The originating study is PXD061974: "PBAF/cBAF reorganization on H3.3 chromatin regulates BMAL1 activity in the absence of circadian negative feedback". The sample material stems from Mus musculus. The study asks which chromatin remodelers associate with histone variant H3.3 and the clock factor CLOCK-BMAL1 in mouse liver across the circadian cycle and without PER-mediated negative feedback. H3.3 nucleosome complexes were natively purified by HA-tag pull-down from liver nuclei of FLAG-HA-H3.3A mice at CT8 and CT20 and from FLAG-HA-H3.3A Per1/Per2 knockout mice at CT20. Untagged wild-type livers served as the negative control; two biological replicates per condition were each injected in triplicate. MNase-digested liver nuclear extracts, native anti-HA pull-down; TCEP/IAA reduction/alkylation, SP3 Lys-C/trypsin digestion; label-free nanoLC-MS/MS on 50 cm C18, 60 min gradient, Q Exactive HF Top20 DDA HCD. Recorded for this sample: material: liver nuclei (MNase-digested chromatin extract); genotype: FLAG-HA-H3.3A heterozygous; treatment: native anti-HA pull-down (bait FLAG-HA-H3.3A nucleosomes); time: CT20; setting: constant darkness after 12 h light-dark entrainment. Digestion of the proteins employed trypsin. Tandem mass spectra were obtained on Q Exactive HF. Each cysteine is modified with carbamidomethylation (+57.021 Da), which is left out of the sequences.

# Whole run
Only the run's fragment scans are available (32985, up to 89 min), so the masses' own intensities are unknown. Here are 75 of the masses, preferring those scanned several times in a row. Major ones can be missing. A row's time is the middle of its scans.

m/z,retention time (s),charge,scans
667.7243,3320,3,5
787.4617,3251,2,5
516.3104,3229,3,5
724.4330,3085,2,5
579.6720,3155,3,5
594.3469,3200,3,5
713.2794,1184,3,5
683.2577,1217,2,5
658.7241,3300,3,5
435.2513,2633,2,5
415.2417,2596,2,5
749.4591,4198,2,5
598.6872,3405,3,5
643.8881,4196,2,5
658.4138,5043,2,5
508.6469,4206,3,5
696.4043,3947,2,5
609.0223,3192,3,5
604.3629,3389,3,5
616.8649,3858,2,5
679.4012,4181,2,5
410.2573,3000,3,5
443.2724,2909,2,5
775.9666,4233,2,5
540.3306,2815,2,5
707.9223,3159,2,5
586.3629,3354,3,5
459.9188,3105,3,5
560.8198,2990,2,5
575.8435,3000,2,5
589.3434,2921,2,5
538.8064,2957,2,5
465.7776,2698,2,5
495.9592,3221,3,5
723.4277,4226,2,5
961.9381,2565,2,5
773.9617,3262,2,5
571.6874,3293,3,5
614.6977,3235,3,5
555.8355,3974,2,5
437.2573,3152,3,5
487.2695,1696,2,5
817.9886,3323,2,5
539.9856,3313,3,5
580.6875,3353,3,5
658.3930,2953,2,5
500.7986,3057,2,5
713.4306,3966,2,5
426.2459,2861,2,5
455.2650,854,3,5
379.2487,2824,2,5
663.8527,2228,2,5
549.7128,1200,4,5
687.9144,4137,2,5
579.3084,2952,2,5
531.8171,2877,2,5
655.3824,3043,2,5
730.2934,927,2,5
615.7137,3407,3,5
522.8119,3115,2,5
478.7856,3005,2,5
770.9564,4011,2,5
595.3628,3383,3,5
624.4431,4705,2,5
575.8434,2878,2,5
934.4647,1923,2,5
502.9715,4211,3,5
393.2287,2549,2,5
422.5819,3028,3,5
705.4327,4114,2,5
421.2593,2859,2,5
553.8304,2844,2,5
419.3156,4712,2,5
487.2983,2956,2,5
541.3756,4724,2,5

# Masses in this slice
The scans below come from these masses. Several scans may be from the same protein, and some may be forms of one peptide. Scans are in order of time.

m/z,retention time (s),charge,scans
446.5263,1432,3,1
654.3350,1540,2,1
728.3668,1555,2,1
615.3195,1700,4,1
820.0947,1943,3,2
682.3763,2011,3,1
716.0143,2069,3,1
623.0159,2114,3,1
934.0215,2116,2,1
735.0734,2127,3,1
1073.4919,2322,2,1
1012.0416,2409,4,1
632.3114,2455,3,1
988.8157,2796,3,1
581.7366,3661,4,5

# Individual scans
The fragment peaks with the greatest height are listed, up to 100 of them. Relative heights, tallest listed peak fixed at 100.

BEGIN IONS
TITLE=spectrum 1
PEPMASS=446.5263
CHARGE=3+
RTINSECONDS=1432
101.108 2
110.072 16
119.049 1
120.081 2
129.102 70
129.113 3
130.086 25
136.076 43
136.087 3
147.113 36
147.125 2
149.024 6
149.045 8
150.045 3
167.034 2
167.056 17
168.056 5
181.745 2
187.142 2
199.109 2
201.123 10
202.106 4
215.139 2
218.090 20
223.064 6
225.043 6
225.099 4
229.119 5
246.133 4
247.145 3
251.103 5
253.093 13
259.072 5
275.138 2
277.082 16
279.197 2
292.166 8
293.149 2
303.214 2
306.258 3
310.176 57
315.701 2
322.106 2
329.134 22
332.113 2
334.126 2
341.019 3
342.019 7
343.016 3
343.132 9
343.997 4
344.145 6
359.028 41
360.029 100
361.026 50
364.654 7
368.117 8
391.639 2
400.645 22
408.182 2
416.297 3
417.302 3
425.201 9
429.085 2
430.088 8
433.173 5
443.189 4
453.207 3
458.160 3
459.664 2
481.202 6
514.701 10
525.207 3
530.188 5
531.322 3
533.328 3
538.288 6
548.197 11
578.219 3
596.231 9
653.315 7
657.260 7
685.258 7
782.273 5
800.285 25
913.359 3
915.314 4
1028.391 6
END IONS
Leading candidate: [+42.0106]-MNGPADGEVDYK - 0.85
Protein: INO80 complex subunit E (Ino80e, A0A0U1RP99)
Fragment assignments: 101.108 is imm K | 129.102 is y1-H2O | 130.086 is y1-NH3 | 136.076 is imm Y | 147.113 is y1 | 292.166 is y2-H2O | 293.149 is y2-NH3 | 310.176 is y2 | 344.145 is internal EVD | 408.182 is y3-NH3 | 425.201 is y3 | 653.315 is y5 | 657.260 is a7 | 685.258 is b7 | 913.359 is b9 | 1028.391 is b10

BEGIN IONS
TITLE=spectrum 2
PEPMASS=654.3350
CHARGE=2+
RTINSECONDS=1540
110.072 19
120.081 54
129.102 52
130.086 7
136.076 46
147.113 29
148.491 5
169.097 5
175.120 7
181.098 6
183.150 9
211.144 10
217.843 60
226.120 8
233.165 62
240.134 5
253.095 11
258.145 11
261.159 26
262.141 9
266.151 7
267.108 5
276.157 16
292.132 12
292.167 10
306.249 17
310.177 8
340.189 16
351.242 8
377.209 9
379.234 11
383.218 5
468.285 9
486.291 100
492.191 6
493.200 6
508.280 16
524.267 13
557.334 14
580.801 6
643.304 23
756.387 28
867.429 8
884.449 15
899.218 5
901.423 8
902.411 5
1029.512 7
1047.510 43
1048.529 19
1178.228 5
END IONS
Leading candidate: FLYQLHETEK - 0.99
Protein: U5 small nuclear ribonucleoprotein 200 kDa helicase (Snrnp200, Q6P4T2)
Fragment assignments: 110.072 is imm H | 120.081 is imm F | 129.102 is y1-H2O | 130.086 is y1-NH3 | 136.076 is imm Y | 147.113 is y1 | 233.165 is a2 | 258.145 is y2-H2O | 261.159 is b2 | 267.108 is internal HE | 276.157 is y2 | 292.132 is internal YQ | 377.209 is y3 | 524.267 is y8^2 | 580.801 is y9^2 | 643.304 is y5 | 756.387 is y6 | 867.429 is y7-NH3 | 884.449 is y7 | 1029.512 is y8-H2O | 1047.510 is y8

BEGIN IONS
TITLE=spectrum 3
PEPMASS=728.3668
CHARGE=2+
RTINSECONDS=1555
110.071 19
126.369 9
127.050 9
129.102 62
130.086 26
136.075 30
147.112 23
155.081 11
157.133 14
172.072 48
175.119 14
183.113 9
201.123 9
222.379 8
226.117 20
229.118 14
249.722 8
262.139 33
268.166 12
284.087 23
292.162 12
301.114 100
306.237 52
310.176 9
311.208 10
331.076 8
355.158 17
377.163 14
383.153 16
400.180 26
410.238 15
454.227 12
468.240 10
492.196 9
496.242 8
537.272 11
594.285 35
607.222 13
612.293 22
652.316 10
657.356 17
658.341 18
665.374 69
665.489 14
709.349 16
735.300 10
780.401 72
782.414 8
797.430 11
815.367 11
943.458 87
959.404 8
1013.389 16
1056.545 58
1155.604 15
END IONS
Leading candidate: GNEVLYN[+0.9840]GFTGRK - 0.99
Protein: DNA-directed RNA polymerase II subunit RPB2 (Polr2b, Q8CFI7)
Fragment assignments: 129.102 is y1-H2O | 130.086 is y1-NH3 | 136.075 is imm Y | 147.112 is y1 | 172.072 is b2 | 201.123 is internal EV-CO | 229.118 is internal EV | 284.087 is b3-NH3 | 301.114 is b3 | 383.153 is b4-NH3 | 400.180 is b4 | 496.242 is b5-NH3 | 665.374 is y6 | 780.401 is y7 | 943.458 is y8 | 1056.545 is y9 | 1155.604 is y10

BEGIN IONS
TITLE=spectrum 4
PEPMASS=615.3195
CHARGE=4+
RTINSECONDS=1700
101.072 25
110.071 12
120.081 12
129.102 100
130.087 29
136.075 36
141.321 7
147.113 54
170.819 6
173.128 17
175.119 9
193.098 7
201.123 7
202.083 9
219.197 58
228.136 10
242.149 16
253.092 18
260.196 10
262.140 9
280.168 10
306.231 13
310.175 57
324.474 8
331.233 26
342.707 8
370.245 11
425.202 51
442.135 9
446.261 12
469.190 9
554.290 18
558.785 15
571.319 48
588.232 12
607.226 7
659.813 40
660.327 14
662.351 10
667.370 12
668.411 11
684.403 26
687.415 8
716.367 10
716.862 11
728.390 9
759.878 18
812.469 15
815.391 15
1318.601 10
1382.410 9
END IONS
Leading candidate: KQISNLQQSISDAEQRGEN[+0.9840]ALK - 0.95
Protein: Keratin, type II cytoskeletal 1 (KRT1, P04264, Homo sapiens) (or a close relative), a common contaminant
Fragment assignments: 101.072 is imm Q | 120.081 is b2-H2O^2 | 129.102 is y1-H2O | 130.087 is y1-NH3 | 147.113 is y1 | 260.196 is y2 | 331.233 is y3 | 342.707 is b6^2 | 370.245 is b3 | 446.261 is y4 | 554.290 is b5-NH3 | 558.785 is y10^2 | 571.319 is b5 | 659.813 is y12^2 | 667.370 is b6-NH3 | 684.403 is b6 | 759.878 is y14^2 | 812.469 is b7 | 815.391 is y15-NH3^2

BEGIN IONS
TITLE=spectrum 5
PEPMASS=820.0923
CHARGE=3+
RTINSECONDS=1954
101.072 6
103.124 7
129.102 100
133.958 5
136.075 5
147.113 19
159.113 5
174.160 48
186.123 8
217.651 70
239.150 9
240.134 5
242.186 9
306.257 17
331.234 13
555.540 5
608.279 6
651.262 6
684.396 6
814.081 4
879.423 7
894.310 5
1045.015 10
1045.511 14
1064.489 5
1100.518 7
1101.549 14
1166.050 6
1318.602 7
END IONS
The same neutral mass as scan 4, at another charge, but 4 min later. Shared peaks include that scan's b6, y1 and y3.
Leading candidate: KQISNLQQSISDAEQRGEN[+0.9840]ALK - 0.80; else KQISNLQQSISDAEQ[+0.9840]RGENALK - 0.05
Protein: Keratin, type II cytoskeletal 1 (KRT1, P04264, Homo sapiens) (or a close relative), a common contaminant
Fragment assignments for the first candidate: 101.072 is imm Q | 129.102 is y1-H2O | 147.113 is y1 | 239.150 is b2-H2O | 240.134 is b2-NH3 | 242.186 is y2-H2O | 331.234 is y3 | 684.396 is b6 | 814.081 is prec-H2O^3 | 879.423 is y16-NH3^2 | 1045.015 is y19^2 | 1045.511 is y9 | 1101.549 is y20^2 | 1318.602 is y12

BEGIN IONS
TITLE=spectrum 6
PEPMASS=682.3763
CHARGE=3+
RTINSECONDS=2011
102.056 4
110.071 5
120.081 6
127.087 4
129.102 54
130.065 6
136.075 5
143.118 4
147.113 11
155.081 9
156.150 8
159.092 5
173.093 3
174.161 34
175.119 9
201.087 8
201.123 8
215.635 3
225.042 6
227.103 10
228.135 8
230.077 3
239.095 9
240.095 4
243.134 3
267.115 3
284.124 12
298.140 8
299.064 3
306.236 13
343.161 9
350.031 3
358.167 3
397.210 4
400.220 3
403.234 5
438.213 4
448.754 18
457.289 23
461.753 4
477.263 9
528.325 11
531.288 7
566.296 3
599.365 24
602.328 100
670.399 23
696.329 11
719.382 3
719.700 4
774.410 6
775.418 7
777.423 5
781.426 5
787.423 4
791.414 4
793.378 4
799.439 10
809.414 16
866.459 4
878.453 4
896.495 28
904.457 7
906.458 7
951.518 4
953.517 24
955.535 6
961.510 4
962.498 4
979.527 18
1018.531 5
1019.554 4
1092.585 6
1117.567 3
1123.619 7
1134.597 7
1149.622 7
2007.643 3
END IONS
Leading candidate: LPGEGNAGLLGLGPEAAAPGKR - 0.99
Protein: Bromodomain-containing protein 2 (Brd2, Q7JJ13)
Fragment assignments: 102.056 is imm E | 175.119 is y1 | 228.135 is internal GLG | 284.124 is internal PGE | 298.140 is internal PEA | 343.161 is internal EAAA | 397.210 is b4 | 400.220 is y8^2 | 448.754 is y9^2 | 457.289 is y4 | 477.263 is y10^2 | 528.325 is y5 | 599.365 is y6 | 670.399 is y7 | 696.329 is b8 | 781.426 is y8-H2O | 791.414 is b9-H2O | 799.439 is y8 | 809.414 is b9 | 896.495 is y9 | 953.517 is y10 | 961.510 is b11-H2O | 962.498 is b11-NH3 | 979.527 is b11 | 1092.585 is b12 | 1123.619 is y12 | 1149.622 is b13

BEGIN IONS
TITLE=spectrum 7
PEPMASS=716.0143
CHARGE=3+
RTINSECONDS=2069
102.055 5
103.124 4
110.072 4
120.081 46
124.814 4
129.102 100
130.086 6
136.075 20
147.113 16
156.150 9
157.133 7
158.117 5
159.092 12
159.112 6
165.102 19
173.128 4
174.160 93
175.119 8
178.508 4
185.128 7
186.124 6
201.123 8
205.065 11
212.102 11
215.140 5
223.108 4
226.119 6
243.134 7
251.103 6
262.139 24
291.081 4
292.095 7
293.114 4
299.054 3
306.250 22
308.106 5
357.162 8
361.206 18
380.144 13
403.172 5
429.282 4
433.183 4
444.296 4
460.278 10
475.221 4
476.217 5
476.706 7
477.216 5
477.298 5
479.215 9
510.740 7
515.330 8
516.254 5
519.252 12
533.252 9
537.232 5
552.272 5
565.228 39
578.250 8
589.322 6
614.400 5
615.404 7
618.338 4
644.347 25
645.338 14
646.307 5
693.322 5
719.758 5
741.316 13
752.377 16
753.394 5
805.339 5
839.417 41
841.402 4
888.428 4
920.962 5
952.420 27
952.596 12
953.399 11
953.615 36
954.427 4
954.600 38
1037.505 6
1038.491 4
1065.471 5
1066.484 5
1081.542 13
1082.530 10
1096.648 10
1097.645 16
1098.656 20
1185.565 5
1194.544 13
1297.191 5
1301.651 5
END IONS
Leading candidate: FCNRYPNIELSYEVVDK - 0.99
Protein: U5 small nuclear ribonucleoprotein 200 kDa helicase (Snrnp200, Q6P4T2)
Fragment assignments: 102.055 is imm E | 120.081 is imm F | 129.102 is y1-H2O | 130.086 is y1-NH3 | 136.075 is imm Y | 147.113 is y1 | 262.139 is y2 | 308.106 is b2 | 361.206 is y3 | 380.144 is internal SYE | 460.278 is y4 | 476.706 is b7^2 | 479.215 is internal SYEV | 533.252 is b8^2 | 578.250 is b4 | 589.322 is y5 | 741.316 is b5 | 752.377 is y6 | 839.417 is y7 | 952.420 is b7 | 1081.542 is y9 | 1194.544 is b9

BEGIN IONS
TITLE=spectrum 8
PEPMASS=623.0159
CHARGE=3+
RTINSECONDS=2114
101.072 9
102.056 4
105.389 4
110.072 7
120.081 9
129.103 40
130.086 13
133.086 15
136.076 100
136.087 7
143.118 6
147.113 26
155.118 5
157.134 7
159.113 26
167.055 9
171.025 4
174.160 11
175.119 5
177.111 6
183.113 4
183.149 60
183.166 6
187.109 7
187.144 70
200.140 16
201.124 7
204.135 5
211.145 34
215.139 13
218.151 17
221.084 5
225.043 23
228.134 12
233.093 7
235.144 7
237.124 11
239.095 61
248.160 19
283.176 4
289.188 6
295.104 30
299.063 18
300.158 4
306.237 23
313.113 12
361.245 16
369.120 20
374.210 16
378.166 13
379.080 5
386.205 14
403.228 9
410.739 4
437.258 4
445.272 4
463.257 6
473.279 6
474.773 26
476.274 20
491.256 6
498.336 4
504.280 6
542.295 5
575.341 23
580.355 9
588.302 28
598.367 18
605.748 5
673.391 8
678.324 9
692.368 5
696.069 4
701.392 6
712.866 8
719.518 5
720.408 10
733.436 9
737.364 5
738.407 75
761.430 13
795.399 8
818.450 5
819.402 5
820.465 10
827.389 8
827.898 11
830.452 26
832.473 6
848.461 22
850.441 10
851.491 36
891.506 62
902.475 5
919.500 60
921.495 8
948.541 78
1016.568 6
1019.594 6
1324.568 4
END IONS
Leading candidate: LRNLTYSAPLYVDITK - 0.98
Protein: DNA-directed RNA polymerase II subunit RPB2 (Polr2b, Q8CFI7)
Fragment assignments: 129.103 is y1-H2O | 130.086 is y1-NH3 | 136.076 is imm Y | 147.113 is y1 | 248.160 is y2 | 361.245 is y3 | 374.210 is internal PLY | 378.166 is internal YVD | 473.279 is internal PLYV | 474.773 is y8^2 | 476.274 is y4 | 575.341 is y5 | 580.355 is b5-H2O | 588.302 is internal PLYVD | 598.367 is b5 | 701.392 is internal PLYVDI | 733.436 is a6 | 738.407 is y6 | 761.430 is b6 | 820.465 is a7 | 830.452 is b7-H2O | 848.461 is b7 | 851.491 is y7 | 891.506 is a8 | 902.475 is b8-NH3 | 919.500 is b8 | 948.541 is y8

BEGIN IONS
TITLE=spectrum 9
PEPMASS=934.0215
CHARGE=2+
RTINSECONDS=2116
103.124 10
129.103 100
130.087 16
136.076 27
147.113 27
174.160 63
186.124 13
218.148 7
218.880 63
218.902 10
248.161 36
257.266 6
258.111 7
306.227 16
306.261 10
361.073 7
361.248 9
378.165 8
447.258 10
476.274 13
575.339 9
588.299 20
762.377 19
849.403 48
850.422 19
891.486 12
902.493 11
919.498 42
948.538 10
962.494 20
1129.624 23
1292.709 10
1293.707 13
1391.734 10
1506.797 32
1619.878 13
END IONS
Same neutral mass as scan 8, in a different charge state and at about the same time. Shared peaks include that scan's b8, y1, y2, y3, y4, y5 and y8.
Leading candidate: LRNLTYSAPLYVDITK - 0.90
Protein: DNA-directed RNA polymerase II subunit RPB2 (Polr2b, Q8CFI7)
Fragment assignments: 129.103 is y1-H2O | 130.087 is y1-NH3 | 136.076 is imm Y | 147.113 is y1 | 248.161 is y2 | 361.248 is y3 | 378.165 is internal YVD | 476.274 is y4 | 575.339 is y5 | 588.299 is internal PLYVD | 919.498 is b8 | 948.538 is y8 | 1129.624 is b10 | 1292.709 is b11 | 1293.707 is b11 M+1 | 1506.797 is b13 | 1619.878 is b14

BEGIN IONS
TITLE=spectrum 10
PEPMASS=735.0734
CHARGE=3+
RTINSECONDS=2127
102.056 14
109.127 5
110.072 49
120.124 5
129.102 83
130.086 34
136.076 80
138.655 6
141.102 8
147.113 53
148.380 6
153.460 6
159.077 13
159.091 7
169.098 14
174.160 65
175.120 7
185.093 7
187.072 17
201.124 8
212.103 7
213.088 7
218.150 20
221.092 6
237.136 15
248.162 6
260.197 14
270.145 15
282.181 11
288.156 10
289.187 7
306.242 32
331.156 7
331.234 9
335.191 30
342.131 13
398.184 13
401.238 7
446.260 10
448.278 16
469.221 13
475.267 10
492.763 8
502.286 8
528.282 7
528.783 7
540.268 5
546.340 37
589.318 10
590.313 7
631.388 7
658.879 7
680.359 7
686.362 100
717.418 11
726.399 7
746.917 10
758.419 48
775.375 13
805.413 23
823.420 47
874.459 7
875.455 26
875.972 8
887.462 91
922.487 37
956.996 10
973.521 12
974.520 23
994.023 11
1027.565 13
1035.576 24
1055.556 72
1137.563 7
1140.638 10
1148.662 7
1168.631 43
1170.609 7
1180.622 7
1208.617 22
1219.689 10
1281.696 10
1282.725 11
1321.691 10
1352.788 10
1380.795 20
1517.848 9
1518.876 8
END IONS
Leading candidate: RYILPDEPAIIVHPNWAAK - 0.99
Protein: Cell division cycle and apoptosis regulator protein 1 (Ccar1, Q8CH18)
Fragment assignments: 102.056 is imm E | 110.072 is imm H | 129.102 is y1-H2O | 130.086 is y1-NH3 | 136.076 is imm Y | 141.102 is internal PA-CO | 147.113 is y1 | 159.091 is imm W | 169.098 is internal PA | 185.093 is internal PD-CO | 201.124 is y2-NH3 | 212.103 is internal PN | 213.088 is internal PD | 218.150 is y2 | 237.136 is internal VH | 282.181 is internal PAI | 289.187 is y3 | 342.131 is internal PDE | 398.184 is internal PNW | 469.221 is internal PNWA | 475.267 is y4 | 492.763 is b8^2 | 528.282 is b9^2 | 528.783 is b9^2 M+1 | 546.340 is b4 | 589.318 is y5 | 658.879 is y12^2 | 686.362 is y6 | 758.419 is b6 | 823.420 is y7 | 887.462 is b7 | 922.487 is y8 | 1027.565 is a9 | 1035.576 is y9 | 1055.556 is b9 | 1140.638 is a10 | 1148.662 is y10 | 1168.631 is b10 | 1219.689 is y11 | 1352.788 is a12 | 1380.795 is b12 | 1517.848 is b13

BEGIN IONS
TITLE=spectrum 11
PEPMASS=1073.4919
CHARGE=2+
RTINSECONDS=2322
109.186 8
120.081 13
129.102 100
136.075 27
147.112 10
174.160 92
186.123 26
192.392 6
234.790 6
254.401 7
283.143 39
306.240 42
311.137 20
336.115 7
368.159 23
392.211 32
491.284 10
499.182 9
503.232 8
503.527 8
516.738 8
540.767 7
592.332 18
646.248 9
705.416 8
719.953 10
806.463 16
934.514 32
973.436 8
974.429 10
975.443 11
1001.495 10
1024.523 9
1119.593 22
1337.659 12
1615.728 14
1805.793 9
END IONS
Leading candidate: not identified

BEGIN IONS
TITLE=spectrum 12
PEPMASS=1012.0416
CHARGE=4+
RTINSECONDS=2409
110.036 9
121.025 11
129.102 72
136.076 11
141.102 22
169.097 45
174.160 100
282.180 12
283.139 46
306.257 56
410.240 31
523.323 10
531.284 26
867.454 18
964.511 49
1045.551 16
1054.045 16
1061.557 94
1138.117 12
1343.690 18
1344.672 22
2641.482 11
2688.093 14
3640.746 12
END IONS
Leading candidate: IRKPSLLYEGFESPTMASVPALQLAPANPPPPEVSNPK with an M+2 precursor - 0.55
Protein: Bromodomain-containing protein 2 (Brd2, Q7JJ13), if the peptide is right
Fragment assignments: 129.102 is y1-H2O | 136.076 is imm Y | 282.180 is internal PAL | 283.139 is internal PAN | 410.240 is internal PALQ | 523.323 is internal PALQL | 531.284 is y10^2 | 867.454 is y8 | 964.511 is y9 | 1054.045 is b19^2 | 1061.557 is y10 | 1343.690 is y13

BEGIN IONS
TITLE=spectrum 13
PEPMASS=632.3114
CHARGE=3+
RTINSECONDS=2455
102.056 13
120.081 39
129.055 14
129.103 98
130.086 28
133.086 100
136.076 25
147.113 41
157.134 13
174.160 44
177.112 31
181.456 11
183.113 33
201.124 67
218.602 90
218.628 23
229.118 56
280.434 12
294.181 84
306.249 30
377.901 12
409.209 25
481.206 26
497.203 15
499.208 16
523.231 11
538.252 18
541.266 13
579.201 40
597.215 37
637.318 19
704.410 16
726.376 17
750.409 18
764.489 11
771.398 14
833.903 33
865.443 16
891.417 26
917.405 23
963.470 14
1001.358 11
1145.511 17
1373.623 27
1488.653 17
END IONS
Leading candidate: LDSELRGMQDLVEDFK - 0.99
Protein: Keratin, type II cytoskeletal 6A (KRT6A, P02538, Homo sapiens) (or a close relative), a common contaminant
Fragment assignments: 102.056 is imm E | 120.081 is imm F | 129.103 is y1-H2O | 130.086 is y1-NH3 | 147.113 is y1 | 201.124 is a2 | 229.118 is b2 | 294.181 is y2 | 409.209 is y3 | 538.252 is y4 | 637.318 is y5 | 750.409 is y6 | 771.398 is b7 | 833.903 is y14^2 | 865.443 is y7 | 891.417 is y15^2 | 1145.511 is b10

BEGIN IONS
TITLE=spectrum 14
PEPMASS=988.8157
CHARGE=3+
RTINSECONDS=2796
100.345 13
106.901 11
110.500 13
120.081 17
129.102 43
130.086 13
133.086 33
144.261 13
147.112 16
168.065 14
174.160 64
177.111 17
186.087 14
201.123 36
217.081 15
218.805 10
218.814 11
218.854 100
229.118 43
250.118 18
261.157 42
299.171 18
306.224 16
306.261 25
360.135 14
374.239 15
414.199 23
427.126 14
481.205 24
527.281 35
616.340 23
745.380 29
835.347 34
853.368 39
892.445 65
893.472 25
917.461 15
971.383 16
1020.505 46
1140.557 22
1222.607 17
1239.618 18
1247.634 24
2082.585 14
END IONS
Leading candidate: DLGQLQENLEVSENM[+15.9949]NLQFENQLNK with an M+1 precursor - 0.85
Protein: Cell division cycle and apoptosis regulator protein 1 (Ccar1, Q8CH18)
Fragment assignments: 120.081 is imm F | 129.102 is y1-H2O | 130.086 is y1-NH3 | 147.112 is y1 | 186.087 is internal GQ | 201.123 is a2 | 217.081 is internal SE | 229.118 is b2 | 261.157 is y2 | 299.171 is internal LGQ | 374.239 is y3 | 414.199 is b4 | 527.281 is b5 | 616.340 is y5 | 745.380 is y6 | 892.445 is y7 | 1020.505 is y8 | 1140.557 is b10 | 1222.607 is b11-NH3 | 1239.618 is b11 | 1247.634 is y10

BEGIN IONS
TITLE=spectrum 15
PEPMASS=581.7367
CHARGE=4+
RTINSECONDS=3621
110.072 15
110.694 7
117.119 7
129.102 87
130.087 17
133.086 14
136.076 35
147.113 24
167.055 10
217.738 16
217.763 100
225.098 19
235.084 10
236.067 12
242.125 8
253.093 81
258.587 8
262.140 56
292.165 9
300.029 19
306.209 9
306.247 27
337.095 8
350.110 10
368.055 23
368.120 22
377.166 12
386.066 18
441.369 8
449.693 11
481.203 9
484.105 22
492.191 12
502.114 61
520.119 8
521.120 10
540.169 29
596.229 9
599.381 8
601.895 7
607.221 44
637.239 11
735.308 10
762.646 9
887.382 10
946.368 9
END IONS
Leading candidate: no confident match

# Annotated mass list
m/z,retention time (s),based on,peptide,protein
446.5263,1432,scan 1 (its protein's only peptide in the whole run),[+42.0106]-MNGPADGEVDYK,Ino80e (rests on one peptide)
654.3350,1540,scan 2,FLYQLHETEK,Snrnp200
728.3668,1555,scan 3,GNEVLYN[+0.9840]GFTGRK,Polr2b
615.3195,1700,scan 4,KQISNLQQSISDAEQRGEN[+0.9840]ALK,"KRT1 of Homo sapiens (or a close relative), a contaminant"
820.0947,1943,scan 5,KQISNLQQSISDAEQRGEN[+0.9840]ALK (site uncertain),"KRT1 of Homo sapiens (or a close relative), a contaminant"
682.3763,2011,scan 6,LPGEGNAGLLGLGPEAAAPGKR,Brd2
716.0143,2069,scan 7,FCNRYPNIELSYEVVDK,Snrnp200
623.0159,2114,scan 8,LRNLTYSAPLYVDITK,Polr2b
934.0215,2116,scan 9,LRNLTYSAPLYVDITK,Polr2b
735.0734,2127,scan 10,RYILPDEPAIIVHPNWAAK,Ccar1
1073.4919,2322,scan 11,no label,-
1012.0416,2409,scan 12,IRKPSLLYEGFESPTMASVPALQLAPANPPPPEVSNPK with an M+2 precursor (uncertain),"Brd2, if the peptide is right"
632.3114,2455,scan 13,LDSELRGMQDLVEDFK,"KRT6A of Homo sapiens (or a close relative), a contaminant"
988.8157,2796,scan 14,DLGQLQENLEVSENM[+15.9949]NLQFENQLNK with an M+1 precursor,Ccar1
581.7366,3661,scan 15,no label,-

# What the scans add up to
- Scans 2 and 7: 2 peptides of U5 small nuclear ribonucleoprotein 200 kDa helicase (Snrnp200, Q6P4T2). These scans cover residues 359-368 and 2010-2026 of its 2136 residues.
- Scans 3, 8 and 9: 2 peptides of DNA-directed RNA polymerase II subunit RPB2 (Polr2b, Q8CFI7). These scans cover residues 115-130 and 1024-1036 of its 1174 residues.
- Scans 10 and 14: 2 peptides of Cell division cycle and apoptosis regulator protein 1 (Ccar1, Q8CH18). These scans cover residues 717-735 and 1085-1109 of its 1146 residues.